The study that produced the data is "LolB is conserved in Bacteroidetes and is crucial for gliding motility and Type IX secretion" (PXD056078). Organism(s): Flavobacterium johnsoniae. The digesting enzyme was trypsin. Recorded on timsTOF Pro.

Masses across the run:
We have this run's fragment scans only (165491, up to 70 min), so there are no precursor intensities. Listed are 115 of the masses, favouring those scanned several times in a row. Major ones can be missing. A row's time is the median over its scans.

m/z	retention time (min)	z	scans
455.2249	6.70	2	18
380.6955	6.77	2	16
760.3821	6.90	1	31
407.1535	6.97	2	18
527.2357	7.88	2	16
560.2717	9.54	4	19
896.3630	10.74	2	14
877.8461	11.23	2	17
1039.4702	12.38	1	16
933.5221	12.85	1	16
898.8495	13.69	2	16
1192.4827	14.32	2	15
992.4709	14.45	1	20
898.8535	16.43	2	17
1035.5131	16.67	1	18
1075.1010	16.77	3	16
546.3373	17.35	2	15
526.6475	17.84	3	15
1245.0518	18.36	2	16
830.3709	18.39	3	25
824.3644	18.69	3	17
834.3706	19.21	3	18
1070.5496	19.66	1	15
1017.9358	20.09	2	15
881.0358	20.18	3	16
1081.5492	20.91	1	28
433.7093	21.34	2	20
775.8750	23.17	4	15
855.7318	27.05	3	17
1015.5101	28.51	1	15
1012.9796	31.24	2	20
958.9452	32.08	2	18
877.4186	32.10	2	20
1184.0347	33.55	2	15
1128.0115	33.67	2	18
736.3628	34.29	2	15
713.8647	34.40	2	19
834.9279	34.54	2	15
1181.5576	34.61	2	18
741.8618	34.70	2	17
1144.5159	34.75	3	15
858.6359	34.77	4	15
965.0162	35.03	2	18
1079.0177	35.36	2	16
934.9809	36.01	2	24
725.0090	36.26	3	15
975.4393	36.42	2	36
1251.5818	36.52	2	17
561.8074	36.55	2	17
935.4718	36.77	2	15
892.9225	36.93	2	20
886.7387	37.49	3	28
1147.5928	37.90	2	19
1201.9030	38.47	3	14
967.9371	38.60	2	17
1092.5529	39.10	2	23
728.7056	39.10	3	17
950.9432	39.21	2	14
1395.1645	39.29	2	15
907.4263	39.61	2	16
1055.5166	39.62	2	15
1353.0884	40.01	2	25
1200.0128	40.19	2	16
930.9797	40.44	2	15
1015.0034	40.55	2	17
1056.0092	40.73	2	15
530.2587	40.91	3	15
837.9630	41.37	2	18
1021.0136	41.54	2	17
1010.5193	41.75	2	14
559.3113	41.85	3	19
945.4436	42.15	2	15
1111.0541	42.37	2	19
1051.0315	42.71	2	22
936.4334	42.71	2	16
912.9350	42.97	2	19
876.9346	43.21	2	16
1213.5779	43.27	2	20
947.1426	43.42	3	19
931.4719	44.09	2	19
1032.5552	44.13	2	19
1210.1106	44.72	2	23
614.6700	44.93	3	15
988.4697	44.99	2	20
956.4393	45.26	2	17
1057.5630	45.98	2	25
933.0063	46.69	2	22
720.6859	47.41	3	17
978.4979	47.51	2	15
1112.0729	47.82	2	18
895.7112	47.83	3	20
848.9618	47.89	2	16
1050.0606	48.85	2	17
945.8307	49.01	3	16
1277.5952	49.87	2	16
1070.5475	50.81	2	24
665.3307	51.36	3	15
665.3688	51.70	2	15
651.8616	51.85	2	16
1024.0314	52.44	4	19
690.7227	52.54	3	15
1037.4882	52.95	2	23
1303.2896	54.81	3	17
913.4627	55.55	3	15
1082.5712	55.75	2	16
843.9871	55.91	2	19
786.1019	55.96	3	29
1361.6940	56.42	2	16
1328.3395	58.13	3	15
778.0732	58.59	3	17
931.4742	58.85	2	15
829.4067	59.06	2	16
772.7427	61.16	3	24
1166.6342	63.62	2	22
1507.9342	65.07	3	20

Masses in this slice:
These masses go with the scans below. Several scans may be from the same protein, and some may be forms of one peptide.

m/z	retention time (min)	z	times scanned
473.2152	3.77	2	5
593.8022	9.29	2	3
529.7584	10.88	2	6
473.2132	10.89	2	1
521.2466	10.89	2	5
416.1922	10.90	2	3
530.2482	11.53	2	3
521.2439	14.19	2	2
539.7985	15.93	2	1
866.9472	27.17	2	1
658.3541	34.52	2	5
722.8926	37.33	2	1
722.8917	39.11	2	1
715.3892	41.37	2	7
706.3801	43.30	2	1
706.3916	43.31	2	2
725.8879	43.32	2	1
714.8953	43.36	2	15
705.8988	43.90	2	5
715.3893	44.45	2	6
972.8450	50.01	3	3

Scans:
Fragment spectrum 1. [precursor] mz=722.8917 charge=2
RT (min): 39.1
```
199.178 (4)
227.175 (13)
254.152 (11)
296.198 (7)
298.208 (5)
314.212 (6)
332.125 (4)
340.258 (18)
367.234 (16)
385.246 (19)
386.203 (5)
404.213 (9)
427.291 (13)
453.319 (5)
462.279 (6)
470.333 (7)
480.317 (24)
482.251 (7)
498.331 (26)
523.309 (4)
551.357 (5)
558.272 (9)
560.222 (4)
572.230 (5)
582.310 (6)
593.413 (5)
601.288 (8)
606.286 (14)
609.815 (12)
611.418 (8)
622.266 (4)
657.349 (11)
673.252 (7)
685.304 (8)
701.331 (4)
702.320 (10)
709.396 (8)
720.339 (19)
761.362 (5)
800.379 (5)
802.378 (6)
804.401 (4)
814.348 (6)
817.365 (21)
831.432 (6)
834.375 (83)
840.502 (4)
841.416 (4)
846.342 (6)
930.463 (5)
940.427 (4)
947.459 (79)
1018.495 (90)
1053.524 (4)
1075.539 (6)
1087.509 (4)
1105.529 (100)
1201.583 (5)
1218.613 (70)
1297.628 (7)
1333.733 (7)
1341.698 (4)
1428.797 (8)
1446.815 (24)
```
Sequences that fit:
1. LLLSAINNW[Oxidation]EQK (fairly confident, 90%)
Annotated peaks: 1105.529 y9, 1018.495 y8, 834.375 y6, 947.459 y7, 1218.613 y10, 498.331 b5, 480.317 b5-H2O, 720.339 y5, 385.246 internal LLSA, 340.258 b3, 606.286 y4, 227.175 b2, 427.291 b4, 609.815 y10++, 657.349 y11-H2O++, 702.320 y5-H2O, 404.213 y3, 611.418 b6, 601.288 y10-NH3++, 470.333 a5, 593.413 b6-H2O, 1201.583 y10-NH3, 386.203 y3-H2O, 332.125 internal W[Oxidation]E, 1087.509 y9-H2O, 199.178 a2

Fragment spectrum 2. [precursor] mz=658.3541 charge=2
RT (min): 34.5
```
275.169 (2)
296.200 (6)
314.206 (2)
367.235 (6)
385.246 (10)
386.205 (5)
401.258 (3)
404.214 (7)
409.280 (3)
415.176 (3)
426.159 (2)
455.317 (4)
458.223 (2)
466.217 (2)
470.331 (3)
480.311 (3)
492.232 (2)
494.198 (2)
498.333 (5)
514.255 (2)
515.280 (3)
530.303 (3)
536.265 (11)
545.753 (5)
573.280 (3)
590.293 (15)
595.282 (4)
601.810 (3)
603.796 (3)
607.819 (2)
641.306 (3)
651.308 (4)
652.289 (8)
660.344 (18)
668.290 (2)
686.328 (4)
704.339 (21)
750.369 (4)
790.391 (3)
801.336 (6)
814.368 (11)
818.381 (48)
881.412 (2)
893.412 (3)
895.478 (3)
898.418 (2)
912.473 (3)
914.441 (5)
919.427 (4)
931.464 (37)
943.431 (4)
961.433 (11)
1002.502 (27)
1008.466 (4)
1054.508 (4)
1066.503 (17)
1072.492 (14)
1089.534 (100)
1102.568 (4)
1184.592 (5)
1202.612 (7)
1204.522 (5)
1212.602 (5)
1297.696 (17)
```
Against scan 1, the neutral mass is about 129.08 Da lighter. Shared peaks include that scan's y3. Shifted by that mass: scan 1's y7 to 818.381 (y6 here), y10 to 1089.534 (y9 here).
Sequences that fit:
1. LLSAINNWEQK (confident, 99%)
Annotated peaks: 1089.534 y9, 818.381 y6, 931.464 y7, 1002.502 y8, 704.339 y5, 590.293 y4, 1072.492 y9-NH3, 536.265 y9-H2O++, 385.246 b4, 1202.612 y10, 404.214 y3, 367.235 b4-H2O, 296.200 b3-H2O, 1184.592 y10-H2O, 386.205 y3-H2O, 914.441 y7-NH3, 498.333 b5, 686.328 y5-H2O, 601.810 y10++, 895.478 b8-NH3, 480.311 b5-H2O, 415.176 internal NNW, 470.331 a5, 314.206 b3, 275.169 y2

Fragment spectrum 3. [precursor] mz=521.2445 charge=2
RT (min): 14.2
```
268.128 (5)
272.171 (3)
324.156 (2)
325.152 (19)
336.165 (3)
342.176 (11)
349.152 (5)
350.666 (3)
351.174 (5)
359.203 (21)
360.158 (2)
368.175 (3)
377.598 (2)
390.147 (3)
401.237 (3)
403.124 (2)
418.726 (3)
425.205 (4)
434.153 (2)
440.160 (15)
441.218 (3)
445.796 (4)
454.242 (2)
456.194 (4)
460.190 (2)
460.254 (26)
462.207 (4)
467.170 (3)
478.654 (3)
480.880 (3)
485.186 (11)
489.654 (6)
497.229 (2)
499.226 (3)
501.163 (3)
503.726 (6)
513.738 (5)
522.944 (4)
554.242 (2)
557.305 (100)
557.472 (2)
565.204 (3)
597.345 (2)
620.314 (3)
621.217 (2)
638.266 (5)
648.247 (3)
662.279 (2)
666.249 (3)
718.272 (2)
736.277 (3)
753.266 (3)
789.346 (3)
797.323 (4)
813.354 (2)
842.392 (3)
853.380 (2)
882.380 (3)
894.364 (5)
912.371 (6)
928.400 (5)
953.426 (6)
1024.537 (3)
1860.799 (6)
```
Sequences that fit:
1. LNN[Ammonia-loss]C[Carbamidomethyl]PTSPR (leaning, 70%)
2. LN[Ammonia-loss]NC[Carbamidomethyl]PTSPR (doubtful, 5%)
Localization is not certain.
Annotated peaks under the best match: 557.305 y5, 460.254 y4, 359.203 y3, 325.152 b3, 342.176 y3-NH3, 485.186 b4, 928.400 y8, 456.194 y8-NH3++, 797.323 y7-NH3, 272.171 y2, 666.249 b6-NH3, 565.204 b5-NH3, 467.170 b4-H2O

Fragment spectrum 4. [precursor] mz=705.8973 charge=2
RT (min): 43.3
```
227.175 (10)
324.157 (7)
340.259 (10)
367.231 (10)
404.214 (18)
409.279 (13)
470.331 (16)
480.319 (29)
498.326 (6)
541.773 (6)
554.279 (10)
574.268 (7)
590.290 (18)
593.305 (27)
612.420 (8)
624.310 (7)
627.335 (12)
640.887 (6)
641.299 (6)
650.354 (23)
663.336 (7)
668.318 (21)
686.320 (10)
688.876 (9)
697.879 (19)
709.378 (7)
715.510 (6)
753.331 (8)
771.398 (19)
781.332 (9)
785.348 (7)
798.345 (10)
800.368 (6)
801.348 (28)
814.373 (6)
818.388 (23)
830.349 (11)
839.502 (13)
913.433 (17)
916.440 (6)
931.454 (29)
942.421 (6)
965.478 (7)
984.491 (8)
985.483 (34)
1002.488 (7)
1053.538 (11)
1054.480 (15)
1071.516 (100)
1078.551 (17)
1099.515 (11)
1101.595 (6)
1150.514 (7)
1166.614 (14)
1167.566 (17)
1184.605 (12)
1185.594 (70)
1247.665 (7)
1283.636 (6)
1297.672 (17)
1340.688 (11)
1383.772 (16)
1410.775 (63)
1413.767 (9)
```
Against scan 1, the neutral mass is about 33.99 Da lighter. Shared peaks include that scan's b2, b3 and y3. Moved by the same mass: scan 1's y9 to 1071.516, y10 to 1184.605.
Sequences that fit:
1. LLLS[Dehydrated]AINNWEQK (fairly confident, 85%)
Annotated peaks: 1071.516 y9, 1410.775 prec, 985.483 y8-NH3, 480.319 b5, 931.454 y7, 801.348 y6-NH3, 818.388 y6, 590.290 y4, 404.214 y3, 1297.672 y11, 1167.566 y10-NH3, 1054.480 y9-NH3, 409.279 b4, 1184.605 y10, 367.231 internal LLS[Dehydrated]A, 686.320 y5-H2O, 227.175 b2, 340.259 b3, 984.491 y8-H2O, 1002.488 y8, 800.368 y6-H2O

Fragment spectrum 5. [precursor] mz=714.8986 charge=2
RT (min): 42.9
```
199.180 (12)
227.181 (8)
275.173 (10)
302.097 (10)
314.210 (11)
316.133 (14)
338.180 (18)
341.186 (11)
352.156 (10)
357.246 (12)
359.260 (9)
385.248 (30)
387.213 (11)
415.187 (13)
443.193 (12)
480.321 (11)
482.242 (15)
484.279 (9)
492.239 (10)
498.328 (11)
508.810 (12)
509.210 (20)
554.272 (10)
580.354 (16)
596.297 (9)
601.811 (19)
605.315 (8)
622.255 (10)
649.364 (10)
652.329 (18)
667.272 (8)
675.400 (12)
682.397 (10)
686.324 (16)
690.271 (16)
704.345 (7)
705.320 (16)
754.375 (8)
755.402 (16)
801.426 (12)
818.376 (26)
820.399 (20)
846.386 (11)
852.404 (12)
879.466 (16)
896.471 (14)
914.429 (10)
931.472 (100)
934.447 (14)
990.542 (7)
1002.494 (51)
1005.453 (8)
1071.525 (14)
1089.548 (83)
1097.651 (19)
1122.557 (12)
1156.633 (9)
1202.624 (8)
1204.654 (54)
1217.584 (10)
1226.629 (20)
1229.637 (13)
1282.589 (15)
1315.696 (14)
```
Relative to scan 1, the neutral mass is about 15.99 Da lighter. Shared peaks include that scan's b5. Moved by the same mass: scan 1's y5 to 704.345, y6 to 818.376, y7 to 931.472, y8 to 1002.494, y9 to 1089.548.
Sequences that fit:
1. LLLSAINNWEQK (confident, 99%)
Annotated peaks: 931.472 y7, 1089.548 y9, 1002.494 y8, 385.248 internal LLSA, 818.376 y6, 601.811 y10++, 686.324 y5-H2O, 1071.525 y9-H2O, 1315.696 y11, 199.180 a2, 314.210 internal LLS, 498.328 b5, 480.321 b5-H2O, 914.429 y7-NH3, 275.173 y2, 1202.624 y10, 704.345 y5

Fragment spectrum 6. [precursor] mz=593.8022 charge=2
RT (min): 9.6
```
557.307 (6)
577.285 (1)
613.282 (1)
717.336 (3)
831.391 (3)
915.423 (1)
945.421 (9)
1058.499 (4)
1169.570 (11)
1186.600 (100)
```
Sequences that fit:
1. KLNNC[Carbamidomethyl]PTSPR (confident, 99%)
Annotated peaks: 1186.600 prec, 945.421 y8, 557.307 y5, 1058.499 y9, 717.336 y6, 831.391 y7, 915.423 b8, 613.282 b5-NH3

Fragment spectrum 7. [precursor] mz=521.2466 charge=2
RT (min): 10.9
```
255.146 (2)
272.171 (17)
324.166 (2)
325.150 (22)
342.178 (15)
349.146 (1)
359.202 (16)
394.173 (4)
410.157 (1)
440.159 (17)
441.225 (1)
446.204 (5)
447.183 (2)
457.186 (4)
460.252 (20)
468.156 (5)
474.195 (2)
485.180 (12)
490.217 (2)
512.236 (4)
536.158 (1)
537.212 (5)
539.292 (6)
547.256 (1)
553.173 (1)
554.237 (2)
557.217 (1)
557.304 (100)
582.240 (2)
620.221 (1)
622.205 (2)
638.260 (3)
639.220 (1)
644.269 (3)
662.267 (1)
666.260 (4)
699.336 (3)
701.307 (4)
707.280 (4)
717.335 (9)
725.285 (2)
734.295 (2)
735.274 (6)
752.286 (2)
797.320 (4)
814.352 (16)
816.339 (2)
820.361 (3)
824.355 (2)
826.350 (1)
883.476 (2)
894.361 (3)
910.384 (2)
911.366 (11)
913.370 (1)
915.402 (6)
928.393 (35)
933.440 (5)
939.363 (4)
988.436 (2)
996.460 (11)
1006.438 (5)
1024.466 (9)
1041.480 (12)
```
Sequences that fit:
1. LNN[Ammonia-loss]C[Carbamidomethyl]PTSPR (leaning, 75%)
Annotated peaks: 557.304 y5, 928.393 y8, 325.150 b3, 460.252 y4, 272.171 y2, 814.352 y7, 359.202 y3, 342.178 y3-NH3, 1041.480 prec, 485.180 b4, 911.366 y8-NH3, 717.335 y6, 539.292 y5-H2O, 468.156 b4-NH3, 666.260 b6-NH3, 512.236 prec-H2O++, 797.320 y7-NH3, 457.186 a4, 255.146 y2-NH3, 554.237 a5, 910.384 y8-H2O, 582.240 b5

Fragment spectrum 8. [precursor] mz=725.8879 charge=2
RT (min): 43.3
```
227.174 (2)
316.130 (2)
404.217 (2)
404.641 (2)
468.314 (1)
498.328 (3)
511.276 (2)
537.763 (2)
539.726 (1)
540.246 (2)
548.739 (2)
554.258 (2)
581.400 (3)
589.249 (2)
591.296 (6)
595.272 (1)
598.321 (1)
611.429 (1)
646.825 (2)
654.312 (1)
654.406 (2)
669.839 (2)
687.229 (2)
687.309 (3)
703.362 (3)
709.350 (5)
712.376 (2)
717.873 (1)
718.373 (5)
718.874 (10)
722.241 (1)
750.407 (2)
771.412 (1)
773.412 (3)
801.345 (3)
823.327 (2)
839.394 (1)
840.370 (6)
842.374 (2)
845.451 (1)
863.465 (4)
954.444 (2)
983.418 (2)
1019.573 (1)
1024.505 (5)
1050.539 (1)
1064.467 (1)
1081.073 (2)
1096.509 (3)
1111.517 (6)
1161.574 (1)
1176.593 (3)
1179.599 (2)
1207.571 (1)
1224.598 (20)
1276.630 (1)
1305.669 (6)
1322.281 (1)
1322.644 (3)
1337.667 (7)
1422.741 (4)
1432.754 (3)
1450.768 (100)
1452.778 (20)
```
Against scan 5, the neutral mass is about 21.98 Da heavier. Recurring here: that scan's b5. Moved by the same mass: scan 5's y6 to 840.370, y9 to 1111.517, y10 to 1224.598, y11 to 1337.667.
Sequences that fit:
1. LLLSAINNWEQK plus a sodium ion in place of a proton (+21.982 Da), site not determined (fairly confident, 90%)
Annotated peaks: 1450.768 prec, 1224.598 y10, 1337.667 y11, 1111.517 y9, 840.370 y6, 498.328 b5, 1176.593 b10, 227.174 b2, 823.327 y6-NH3, 1207.571 y10-NH3

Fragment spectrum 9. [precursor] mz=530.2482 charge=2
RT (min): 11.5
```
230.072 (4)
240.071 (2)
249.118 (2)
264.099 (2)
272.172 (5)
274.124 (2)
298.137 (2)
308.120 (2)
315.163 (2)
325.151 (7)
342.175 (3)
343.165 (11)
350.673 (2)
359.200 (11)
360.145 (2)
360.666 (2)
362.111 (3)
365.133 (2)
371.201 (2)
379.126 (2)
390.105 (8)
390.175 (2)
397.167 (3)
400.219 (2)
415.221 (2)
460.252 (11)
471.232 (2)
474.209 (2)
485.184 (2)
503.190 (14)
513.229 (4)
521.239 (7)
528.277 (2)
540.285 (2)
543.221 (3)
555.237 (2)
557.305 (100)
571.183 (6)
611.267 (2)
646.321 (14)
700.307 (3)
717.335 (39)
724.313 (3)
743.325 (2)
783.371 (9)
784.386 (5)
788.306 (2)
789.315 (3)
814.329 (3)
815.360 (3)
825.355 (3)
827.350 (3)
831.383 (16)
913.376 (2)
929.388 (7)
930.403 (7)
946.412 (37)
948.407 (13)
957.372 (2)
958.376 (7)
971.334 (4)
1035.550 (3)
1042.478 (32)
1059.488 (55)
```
Relative to scan 6, this peptide measures about 127.11 Da lighter. Shared peaks include scan 6's y5, y6 and y7.
Sequences that fit:
1. LN[Deamidated]NC[Carbamidomethyl]PTSPR (confident, 99%)
Annotated peaks: 557.305 y5, 1059.488 prec, 717.335 y6, 946.412 y8, 831.383 y7, 503.190 b4, 359.200 y3, 460.252 y4, 343.165 b3, 390.105 internal N[Deamidated]NC[Carbamidomethyl], 929.388 y8-NH3, 521.239 prec-H2O++, 325.151 b3-H2O, 272.172 y2, 700.307 y6-NH3, 342.175 y3-NH3, 540.285 y5-NH3, 485.184 b4-H2O, 315.163 a3

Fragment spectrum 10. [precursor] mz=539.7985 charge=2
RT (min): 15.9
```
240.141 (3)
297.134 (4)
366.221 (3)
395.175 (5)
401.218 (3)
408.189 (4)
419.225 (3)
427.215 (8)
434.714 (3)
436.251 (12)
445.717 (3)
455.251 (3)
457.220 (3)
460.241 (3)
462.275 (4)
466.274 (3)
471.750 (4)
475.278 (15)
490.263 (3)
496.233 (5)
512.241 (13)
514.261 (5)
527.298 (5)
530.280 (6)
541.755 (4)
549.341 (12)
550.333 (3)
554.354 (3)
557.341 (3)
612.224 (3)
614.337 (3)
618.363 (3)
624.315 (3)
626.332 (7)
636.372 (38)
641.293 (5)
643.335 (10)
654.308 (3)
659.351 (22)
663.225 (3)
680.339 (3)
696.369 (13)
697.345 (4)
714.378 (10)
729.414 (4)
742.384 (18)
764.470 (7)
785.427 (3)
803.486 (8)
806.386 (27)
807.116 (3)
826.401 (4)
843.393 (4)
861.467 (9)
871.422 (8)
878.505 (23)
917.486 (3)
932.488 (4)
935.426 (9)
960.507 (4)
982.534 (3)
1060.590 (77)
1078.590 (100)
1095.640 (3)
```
Sequences that fit:
1. EANKSIAFAK (confident, 99%)
Annotated peaks: 1078.590 prec, 636.372 y6, 878.505 y8, 475.278 y9++, 696.369 b7-H2O, 512.241 b5-H2O, 436.251 y4, 549.341 y5, 714.378 b7, 643.335 b6, 861.467 y8-NH3, 764.470 y7, 697.345 b7-NH3, 932.488 b9, 466.274 y9-H2O++, 401.218 internal ANKS, 618.363 y6-H2O, 419.225 y4-NH3

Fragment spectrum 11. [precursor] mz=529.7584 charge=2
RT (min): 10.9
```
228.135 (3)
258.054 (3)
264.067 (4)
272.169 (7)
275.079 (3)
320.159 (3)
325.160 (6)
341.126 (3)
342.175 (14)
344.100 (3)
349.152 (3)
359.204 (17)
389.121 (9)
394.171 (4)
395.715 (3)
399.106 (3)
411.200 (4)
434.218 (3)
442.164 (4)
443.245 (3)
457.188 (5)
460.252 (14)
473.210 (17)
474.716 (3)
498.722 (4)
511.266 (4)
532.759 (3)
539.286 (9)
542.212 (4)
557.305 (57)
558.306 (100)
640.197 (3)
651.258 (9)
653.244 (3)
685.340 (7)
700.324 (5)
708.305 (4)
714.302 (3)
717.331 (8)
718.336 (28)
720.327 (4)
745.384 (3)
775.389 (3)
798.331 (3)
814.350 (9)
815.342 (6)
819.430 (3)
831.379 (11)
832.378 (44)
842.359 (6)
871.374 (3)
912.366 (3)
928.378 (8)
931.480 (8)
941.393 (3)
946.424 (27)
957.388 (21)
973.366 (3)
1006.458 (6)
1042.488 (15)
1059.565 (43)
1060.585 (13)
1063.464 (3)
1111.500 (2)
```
Compared with scan 9, this peptide measures about 0.98 Da lighter. Recurring here: that scan's y2, y3, y4, y5, y6 and y7.
Sequences that fit:
1. LNNC[Carbamidomethyl]PTSPR (confident, 99%)
Annotated peaks: 557.305 y5, 473.210 y8++, 359.204 y3, 460.252 y4, 342.175 b3, 831.379 y7, 389.121 internal NNC[Carbamidomethyl], 539.286 y5-H2O, 814.350 y7-NH3, 717.331 y6, 272.169 y2, 228.135 b2

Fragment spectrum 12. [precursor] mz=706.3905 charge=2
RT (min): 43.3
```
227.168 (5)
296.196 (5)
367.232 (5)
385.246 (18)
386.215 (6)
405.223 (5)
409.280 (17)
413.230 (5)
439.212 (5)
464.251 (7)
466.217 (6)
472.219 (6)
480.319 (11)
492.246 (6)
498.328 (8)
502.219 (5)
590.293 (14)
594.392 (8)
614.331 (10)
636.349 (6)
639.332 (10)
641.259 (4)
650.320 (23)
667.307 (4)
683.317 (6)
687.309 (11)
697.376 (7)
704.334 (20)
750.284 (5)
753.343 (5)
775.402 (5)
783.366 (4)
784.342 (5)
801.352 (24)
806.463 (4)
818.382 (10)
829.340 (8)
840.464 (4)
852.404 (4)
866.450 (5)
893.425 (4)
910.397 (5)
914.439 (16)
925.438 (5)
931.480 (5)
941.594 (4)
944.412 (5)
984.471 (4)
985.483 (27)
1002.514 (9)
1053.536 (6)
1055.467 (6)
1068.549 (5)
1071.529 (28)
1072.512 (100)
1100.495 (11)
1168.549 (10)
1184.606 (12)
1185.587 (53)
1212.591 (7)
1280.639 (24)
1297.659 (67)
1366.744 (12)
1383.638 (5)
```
Sequences that fit: no reliable match

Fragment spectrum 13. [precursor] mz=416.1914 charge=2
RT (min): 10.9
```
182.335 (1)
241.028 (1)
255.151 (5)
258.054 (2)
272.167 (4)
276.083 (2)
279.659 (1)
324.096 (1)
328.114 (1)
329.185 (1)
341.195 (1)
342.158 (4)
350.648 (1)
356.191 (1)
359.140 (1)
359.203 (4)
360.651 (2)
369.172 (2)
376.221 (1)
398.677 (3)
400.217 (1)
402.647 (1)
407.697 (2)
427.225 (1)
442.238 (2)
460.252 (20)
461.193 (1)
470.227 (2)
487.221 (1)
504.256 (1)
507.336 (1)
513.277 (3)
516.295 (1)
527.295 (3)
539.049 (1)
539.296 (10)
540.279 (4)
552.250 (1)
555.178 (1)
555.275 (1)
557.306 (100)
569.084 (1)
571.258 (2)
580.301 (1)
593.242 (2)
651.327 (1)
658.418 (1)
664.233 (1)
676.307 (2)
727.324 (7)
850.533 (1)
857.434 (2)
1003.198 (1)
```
Relative to scan 11, this peptide measures about 227.13 Da lighter. Shared peaks include scan 11's y2, y3, y4 and y5.
Sequences that fit:
1. NC[Carbamidomethyl]PTSPR (confident, 99%)
Annotated peaks: 557.306 y5, 460.252 y4, 539.296 y5-H2O, 359.203 y3, 272.167 y2, 540.279 y5-NH3, 442.238 y4-H2O, 258.054 b2-NH3, 341.195 y3-H2O, 359.140 internal C[Carbamidomethyl]PT

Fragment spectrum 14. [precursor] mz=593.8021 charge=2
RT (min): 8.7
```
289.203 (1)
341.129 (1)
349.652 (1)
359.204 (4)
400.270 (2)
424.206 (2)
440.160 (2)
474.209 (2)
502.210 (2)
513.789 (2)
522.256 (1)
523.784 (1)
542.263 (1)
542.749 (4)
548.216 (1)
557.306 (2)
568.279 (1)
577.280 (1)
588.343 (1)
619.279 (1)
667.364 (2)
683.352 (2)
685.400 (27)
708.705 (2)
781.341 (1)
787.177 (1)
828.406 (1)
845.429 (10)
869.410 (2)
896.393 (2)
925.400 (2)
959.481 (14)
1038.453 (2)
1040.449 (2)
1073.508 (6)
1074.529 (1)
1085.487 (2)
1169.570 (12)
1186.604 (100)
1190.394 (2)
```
Compared with scan 11, the neutral mass is about 128.09 Da heavier. Moved by the same mass: that scan's y4 to 588.343 (y5 here), y5 to 685.400 (y6 here), y6 to 845.429 (y7 here), y7 to 959.481 (y8 here).
Sequences that fit:
1. LNNC[Carbamidomethyl]PTSPRK (confident, 99%)
Annotated peaks: 1186.604 prec, 685.400 y6, 959.481 y8, 845.429 y7, 1073.508 y9, 400.270 y3, 502.210 b4, 588.343 y5, 828.406 y7-NH3

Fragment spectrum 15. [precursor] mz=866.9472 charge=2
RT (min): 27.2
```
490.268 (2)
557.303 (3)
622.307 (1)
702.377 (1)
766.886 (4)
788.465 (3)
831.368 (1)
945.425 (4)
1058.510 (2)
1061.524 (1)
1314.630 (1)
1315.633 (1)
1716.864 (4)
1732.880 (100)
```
Sequences that fit:
1. SIAFAK[Carbamidomethyl]LNNC[Carbamidomethyl]PTSPR (tentative, 40%)
Annotated peaks: 1732.880 prec, 945.425 y8, 766.886 y13++, 788.465 b7, 557.303 y5, 1058.510 y9, 490.268 b5, 831.368 y7, 622.307 y10++

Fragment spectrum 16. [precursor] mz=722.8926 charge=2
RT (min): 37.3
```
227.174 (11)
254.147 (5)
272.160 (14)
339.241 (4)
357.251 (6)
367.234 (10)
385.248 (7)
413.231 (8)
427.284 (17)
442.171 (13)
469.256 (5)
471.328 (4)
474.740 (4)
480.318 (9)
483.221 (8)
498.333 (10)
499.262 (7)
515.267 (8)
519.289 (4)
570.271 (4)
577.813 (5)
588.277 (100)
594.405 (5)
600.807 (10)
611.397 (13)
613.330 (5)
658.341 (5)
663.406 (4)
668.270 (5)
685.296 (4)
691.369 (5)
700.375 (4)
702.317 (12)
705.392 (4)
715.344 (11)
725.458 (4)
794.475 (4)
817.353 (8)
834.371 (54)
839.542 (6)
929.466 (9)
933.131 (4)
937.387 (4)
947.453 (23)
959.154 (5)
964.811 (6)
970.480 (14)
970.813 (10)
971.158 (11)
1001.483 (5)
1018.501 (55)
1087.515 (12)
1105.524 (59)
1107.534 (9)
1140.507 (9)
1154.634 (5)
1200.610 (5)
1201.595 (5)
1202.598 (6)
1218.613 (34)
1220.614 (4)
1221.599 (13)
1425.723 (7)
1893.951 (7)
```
The same precursor as scan 1, but 2 min earlier. The peaks in common include that scan's b2, b4, b5, y6, y7, y8, y9 and y10.
Sequences that fit:
1. LLLSAINNW[Oxidation]EQK (leaning, 65%)
Annotated peaks: 588.277 y4-H2O, 1105.524 y9, 1018.501 y8, 834.371 y6, 1218.613 y10, 947.453 y7, 427.284 b4, 272.160 internal LSA, 1087.515 y9-H2O, 702.317 y5-H2O, 227.174 b2, 600.807 y10-H2O++, 498.333 b5, 929.466 y7-H2O, 480.318 b5-H2O, 817.353 y6-NH3, 1202.598 y10-NH3 13C, 1200.610 y10-H2O, 254.147 internal LSA-H2O, 1201.595 y10-NH3, 1001.483 y8-NH3, 725.458 b7

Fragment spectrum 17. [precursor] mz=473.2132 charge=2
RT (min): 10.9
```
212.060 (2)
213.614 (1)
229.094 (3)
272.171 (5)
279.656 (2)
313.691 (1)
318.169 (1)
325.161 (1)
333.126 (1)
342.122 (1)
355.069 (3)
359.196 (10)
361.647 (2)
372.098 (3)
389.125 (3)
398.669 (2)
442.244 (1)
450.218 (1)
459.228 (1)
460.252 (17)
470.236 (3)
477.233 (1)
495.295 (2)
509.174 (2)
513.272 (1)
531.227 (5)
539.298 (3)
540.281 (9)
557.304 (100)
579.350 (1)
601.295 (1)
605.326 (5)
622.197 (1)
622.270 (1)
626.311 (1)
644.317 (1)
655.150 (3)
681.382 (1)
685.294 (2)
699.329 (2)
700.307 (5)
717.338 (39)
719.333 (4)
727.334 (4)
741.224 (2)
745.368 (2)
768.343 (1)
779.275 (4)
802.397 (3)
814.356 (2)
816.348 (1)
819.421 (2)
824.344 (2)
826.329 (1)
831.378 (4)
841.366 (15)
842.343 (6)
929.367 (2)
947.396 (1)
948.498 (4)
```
Against scan 11, the neutral mass is about 113.09 Da lighter. The peaks in common include scan 11's y2, y4, y5, y6 and y7.
Sequences that fit:
1. NNC[Carbamidomethyl]PTSPR (confident, 99%)
Annotated peaks: 557.304 y5, 717.338 y6, 460.252 y4, 540.281 y5-NH3, 700.307 y6-NH3, 272.171 y2, 831.378 y7, 539.298 y5-H2O, 372.098 b3-NH3, 229.094 b2, 389.125 b3, 699.329 y6-H2O, 814.356 y7-NH3, 442.244 y4-H2O

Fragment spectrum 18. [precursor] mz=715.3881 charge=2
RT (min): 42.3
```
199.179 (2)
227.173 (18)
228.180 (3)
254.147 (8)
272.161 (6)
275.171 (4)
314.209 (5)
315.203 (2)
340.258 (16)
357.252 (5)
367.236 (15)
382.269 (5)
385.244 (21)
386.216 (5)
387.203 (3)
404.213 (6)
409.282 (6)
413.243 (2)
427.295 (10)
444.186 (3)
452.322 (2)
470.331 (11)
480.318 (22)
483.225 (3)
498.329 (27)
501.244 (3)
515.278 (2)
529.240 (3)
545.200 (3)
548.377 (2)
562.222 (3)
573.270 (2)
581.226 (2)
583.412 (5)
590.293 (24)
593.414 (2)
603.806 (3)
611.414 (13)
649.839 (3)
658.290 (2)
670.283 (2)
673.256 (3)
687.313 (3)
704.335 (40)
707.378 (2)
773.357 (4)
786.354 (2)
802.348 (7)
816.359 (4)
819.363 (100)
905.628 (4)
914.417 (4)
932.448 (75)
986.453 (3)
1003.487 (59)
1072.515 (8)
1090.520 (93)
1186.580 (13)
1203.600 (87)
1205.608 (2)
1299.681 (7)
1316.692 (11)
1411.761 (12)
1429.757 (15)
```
Against scan 5, this peptide measures about 0.98 Da heavier. The peaks in common include scan 5's b5, y2 and y5. Shifted by that mass: scan 5's y6 to 819.363, y7 to 932.448, y8 to 1003.487, y9 to 1090.520, y10 to 1203.600.
Sequences that fit:
1. LLLSAIN[Deamidated]NWEQK (confident, 98%)
Annotated peaks: 819.363 y6, 1090.520 y9, 1203.600 y10, 932.448 y7, 1003.487 y8, 704.335 y5, 498.329 b5, 590.293 y4, 480.318 b5-H2O, 385.244 internal LLSA, 227.173 b2, 340.258 b3, 611.414 b6, 1186.580 y10-NH3, 470.331 a5, 1316.692 y11, 427.295 b4, 1072.515 y9-H2O, 802.348 y6-NH3, 272.161 internal LSA, 409.282 b4-H2O, 404.213 y3, 314.209 internal LLS, 275.171 y2, 545.200 internal N[Deamidated]NWE, 687.313 y5-NH3, 444.186 internal WEQ, 649.839 y11-H2O++, 529.240 internal IN[Deamidated]NW, 986.453 y8-NH3, 199.179 a2, 573.270 y4-NH3

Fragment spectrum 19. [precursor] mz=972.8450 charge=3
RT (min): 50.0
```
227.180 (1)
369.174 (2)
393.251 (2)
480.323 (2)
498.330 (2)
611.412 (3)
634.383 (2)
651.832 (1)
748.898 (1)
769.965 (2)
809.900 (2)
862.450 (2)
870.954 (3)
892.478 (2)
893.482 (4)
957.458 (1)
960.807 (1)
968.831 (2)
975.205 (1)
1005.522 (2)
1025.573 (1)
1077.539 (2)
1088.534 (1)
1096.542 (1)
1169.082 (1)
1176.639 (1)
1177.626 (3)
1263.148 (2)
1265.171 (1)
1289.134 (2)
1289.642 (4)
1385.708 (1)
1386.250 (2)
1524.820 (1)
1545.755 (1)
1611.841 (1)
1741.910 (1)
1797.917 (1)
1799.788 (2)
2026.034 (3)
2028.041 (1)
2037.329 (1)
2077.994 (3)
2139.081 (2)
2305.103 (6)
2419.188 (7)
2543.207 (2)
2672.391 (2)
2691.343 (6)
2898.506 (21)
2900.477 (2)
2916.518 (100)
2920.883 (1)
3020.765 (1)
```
Relative to scan 1, the neutral mass is about 1471.74 Da heavier. Recurring here: that scan's b5 and b6. Shifted by that mass: that scan's y4 to 2077.994 (y18 here), y7 to 2419.188 (y21 here).
Sequences that fit:
1. LLLSAINNWEQKNSEGNLEEAGLFVK (confident, 99%)
Annotated peaks: 2916.518 prec, 2419.188 y21, 1289.642 y23++ 13C, 2077.994 y18, 611.412 b6, 870.954 b15++, 634.383 y6, 498.330 b5, 862.450 b15-NH3++, 1289.134 y23++, 892.478 y8, 480.323 b5-H2O, 393.251 y3, 1077.539 b19++, 1025.573 b9, 1096.542 y19++, 1611.841 b14, 1176.639 y11, 1797.917 b16, 1169.082 b21-NH3++, 1524.820 b13, 1385.708 b25++

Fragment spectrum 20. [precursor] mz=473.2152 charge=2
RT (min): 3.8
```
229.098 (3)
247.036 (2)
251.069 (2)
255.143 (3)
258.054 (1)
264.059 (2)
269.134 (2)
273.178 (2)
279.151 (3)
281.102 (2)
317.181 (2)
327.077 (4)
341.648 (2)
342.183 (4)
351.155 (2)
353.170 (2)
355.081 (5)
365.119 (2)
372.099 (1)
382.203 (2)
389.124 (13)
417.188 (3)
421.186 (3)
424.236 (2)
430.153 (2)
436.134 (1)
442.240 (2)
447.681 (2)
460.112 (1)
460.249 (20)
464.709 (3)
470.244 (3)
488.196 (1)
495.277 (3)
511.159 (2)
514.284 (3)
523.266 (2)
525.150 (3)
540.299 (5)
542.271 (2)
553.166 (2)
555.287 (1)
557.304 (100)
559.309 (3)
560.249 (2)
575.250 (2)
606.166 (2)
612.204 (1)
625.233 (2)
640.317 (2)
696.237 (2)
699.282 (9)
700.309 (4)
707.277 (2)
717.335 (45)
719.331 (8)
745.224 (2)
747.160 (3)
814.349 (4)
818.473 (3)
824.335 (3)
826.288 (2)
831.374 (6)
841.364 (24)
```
Same precursor as scan 17, but 7 min earlier. The peaks in common include that scan's b3, y4, y5, y6 and y7.
Sequences that fit:
1. NNC[Carbamidomethyl]PTSPR (confident, 98%)
Annotated peaks: 557.304 y5, 717.335 y6, 460.249 y4, 389.124 b3, 831.374 y7, 342.183 y3-NH3, 700.309 y6-NH3, 814.349 y7-NH3, 279.151 y5++, 255.143 y2-NH3, 442.240 y4-H2O, 372.099 b3-NH3

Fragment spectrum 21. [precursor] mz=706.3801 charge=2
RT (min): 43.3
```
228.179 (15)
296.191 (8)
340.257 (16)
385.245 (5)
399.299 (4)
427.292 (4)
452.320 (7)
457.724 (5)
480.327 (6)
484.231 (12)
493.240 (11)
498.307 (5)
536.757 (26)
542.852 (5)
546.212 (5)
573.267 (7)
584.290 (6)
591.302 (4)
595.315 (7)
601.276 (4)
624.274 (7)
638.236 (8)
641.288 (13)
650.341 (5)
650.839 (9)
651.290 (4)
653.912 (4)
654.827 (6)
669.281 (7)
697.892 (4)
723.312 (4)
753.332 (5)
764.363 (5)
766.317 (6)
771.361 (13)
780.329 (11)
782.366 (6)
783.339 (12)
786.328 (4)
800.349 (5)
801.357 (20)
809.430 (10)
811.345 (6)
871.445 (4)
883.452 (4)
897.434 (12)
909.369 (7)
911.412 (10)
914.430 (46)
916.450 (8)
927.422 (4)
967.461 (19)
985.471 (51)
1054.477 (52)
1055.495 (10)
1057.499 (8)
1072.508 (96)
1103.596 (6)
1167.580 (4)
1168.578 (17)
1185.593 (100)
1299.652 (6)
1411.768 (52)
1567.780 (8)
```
Sequences that fit:
1. LLLSAINNWEQ[Ammonia-loss]K (doubtful, 25%)
2. LLLSAINN[Ammonia-loss]WEQK (doubtful, 5%)
3. LLLSAIN[Ammonia-loss]NWEQK (doubtful, 5%)
Localization is not certain.
Annotated peaks under the best match: 1185.593 y10, 1072.508 y9, 1411.768 prec, 985.471 y8, 914.430 y7, 536.757 y9++, 801.357 y6, 967.461 y8-H2O, 1168.578 y10-NH3, 340.257 b3, 484.231 y8-H2O++, 783.339 y6-H2O, 493.240 y8++, 573.267 y4, 584.290 y10-H2O++, 385.245 internal LLSA, 457.724 y7++, 427.292 b4, 1167.580 y10-H2O, 399.299 a4

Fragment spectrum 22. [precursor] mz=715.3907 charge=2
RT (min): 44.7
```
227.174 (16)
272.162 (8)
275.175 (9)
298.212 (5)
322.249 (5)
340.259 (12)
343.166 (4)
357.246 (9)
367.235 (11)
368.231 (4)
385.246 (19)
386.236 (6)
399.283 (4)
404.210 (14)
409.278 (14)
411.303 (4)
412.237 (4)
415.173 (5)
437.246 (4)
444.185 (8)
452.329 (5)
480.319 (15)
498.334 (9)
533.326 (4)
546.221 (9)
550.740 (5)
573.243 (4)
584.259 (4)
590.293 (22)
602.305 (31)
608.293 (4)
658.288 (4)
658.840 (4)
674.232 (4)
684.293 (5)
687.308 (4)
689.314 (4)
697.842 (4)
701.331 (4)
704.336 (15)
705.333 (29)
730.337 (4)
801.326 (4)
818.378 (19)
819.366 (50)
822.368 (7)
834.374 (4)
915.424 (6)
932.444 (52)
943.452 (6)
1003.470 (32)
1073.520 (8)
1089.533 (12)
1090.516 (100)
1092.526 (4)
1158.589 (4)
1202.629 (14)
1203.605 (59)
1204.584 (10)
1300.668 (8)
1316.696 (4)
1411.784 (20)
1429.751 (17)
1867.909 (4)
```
Same precursor as scan 18, but 2 min later. Shared peaks include that scan's y4, y5, y6, y7, y8, y9, y10 and y11.
Sequences that fit:
1. LLLSAIN[Deamidated]NWEQK (leaning, 80%)
2. LLLSAINN[Deamidated]WEQK (doubtful, 15%)
Localization is not certain.
Annotated peaks under the best match: 1090.516 y9, 1203.605 y10, 932.444 y7, 819.366 y6, 1003.470 y8, 602.305 y10++, 590.293 y4, 385.246 internal LLSA, 227.174 b2, 480.319 b5-H2O, 704.336 y5, 409.278 b4-H2O, 404.210 y3, 340.259 b3, 498.334 b5, 275.175 y2, 272.162 internal LSA, 444.185 internal WEQ, 915.424 y7-NH3, 322.249 b3-H2O, 1316.696 y11, 658.840 y11++, 687.308 y5-NH3

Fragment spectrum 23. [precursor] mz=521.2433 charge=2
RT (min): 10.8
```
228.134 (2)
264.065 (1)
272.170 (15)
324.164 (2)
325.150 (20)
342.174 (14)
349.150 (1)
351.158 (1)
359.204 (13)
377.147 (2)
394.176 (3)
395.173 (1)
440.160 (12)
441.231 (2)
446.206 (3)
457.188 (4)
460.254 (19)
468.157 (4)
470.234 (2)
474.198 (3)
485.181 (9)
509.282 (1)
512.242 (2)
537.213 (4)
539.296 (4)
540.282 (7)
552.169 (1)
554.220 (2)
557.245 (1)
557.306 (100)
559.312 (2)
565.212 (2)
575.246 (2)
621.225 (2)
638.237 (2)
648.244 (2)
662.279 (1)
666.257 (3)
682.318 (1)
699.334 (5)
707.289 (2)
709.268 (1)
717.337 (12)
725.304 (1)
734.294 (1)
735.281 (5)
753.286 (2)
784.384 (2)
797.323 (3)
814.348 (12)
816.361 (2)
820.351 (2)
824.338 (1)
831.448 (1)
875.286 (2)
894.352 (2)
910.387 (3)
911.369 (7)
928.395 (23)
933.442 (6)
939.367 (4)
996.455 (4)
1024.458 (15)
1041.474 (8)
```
Against scan 11, this peptide measures about 17.03 Da lighter. Shared peaks include scan 11's b2, y2, y3, y4, y5 and y6. Shifted by that mass: that scan's b3 to 325.150, y7 to 814.348.
Sequences that fit:
1. LNN[Ammonia-loss]C[Carbamidomethyl]PTSPR (fairly confident, 90%)
Annotated peaks: 557.306 y5, 928.395 y8, 325.150 b3, 460.254 y4, 272.170 y2, 342.174 y3-NH3, 359.204 y3, 814.348 y7, 717.337 y6, 485.181 b4, 1041.474 prec, 911.369 y8-NH3, 540.282 y5-NH3, 699.334 y6-H2O, 539.296 y5-H2O, 457.188 a4, 468.157 b4-NH3, 910.387 y8-H2O, 666.257 b6-NH3, 797.323 y7-NH3, 753.286 b7-NH3, 228.134 b2, 512.242 prec-H2O++, 565.212 b5-NH3

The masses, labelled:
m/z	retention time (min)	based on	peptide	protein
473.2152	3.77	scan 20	NNC[Carbamidomethyl]PTSPR	rplV
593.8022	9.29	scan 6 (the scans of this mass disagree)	KLNNC[Carbamidomethyl]PTSPR	rplV
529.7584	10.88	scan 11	LNNC[Carbamidomethyl]PTSPR	rplV
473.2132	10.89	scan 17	NNC[Carbamidomethyl]PTSPR	rplV
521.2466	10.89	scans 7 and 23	LNN[Ammonia-loss]C[Carbamidomethyl]PTSPR	rplV
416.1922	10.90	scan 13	NC[Carbamidomethyl]PTSPR	rplV
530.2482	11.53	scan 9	LN[Deamidated]NC[Carbamidomethyl]PTSPR	rplV
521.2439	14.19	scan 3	LNN[Ammonia-loss]C[Carbamidomethyl]PTSPR (uncertain)	rplV, if the peptide is right
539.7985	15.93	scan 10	EANKSIAFAK	rplV
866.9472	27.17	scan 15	SIAFAK[Carbamidomethyl]LNNC[Carbamidomethyl]PTSPR (only a guess)	rplV, if the peptide is right
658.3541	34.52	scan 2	LLSAINNWEQK	rplV
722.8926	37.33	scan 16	LLLSAINNW[Oxidation]EQK (uncertain)	rplV, if the peptide is right
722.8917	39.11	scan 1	LLLSAINNW[Oxidation]EQK	rplV
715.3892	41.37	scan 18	LLLSAIN[Deamidated]NWEQK	rplV
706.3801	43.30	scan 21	LLLSAINNWEQ[Ammonia-loss]K (only a guess)	rplV, if the peptide is right
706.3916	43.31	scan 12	no label	-
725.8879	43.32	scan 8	LLLSAINNWEQK plus a sodium ion in place of a proton (+21.982 Da), site not determined	rplV
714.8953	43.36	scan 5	LLLSAINNWEQK	rplV
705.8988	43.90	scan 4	LLLS[Dehydrated]AINNWEQK	rplV
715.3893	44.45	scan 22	LLLSAIN[Deamidated]NWEQK (site uncertain)	rplV
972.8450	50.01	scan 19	LLLSAINNWEQKNSEGNLEEAGLFVK	rplV

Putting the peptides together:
- Scans 1, 2, 4, 5, 6, 8, 9, 10, 11, 13, 14, 17, 18, 19, 20, 22 and 23: 9 peptides of Large ribosomal subunit protein uL22 (rplV, A5FMZ5). These scans cover residues 14-33 and 67-92 of its 137 residues. Scans 3, 7, 15, 16 and 21 may belong here too.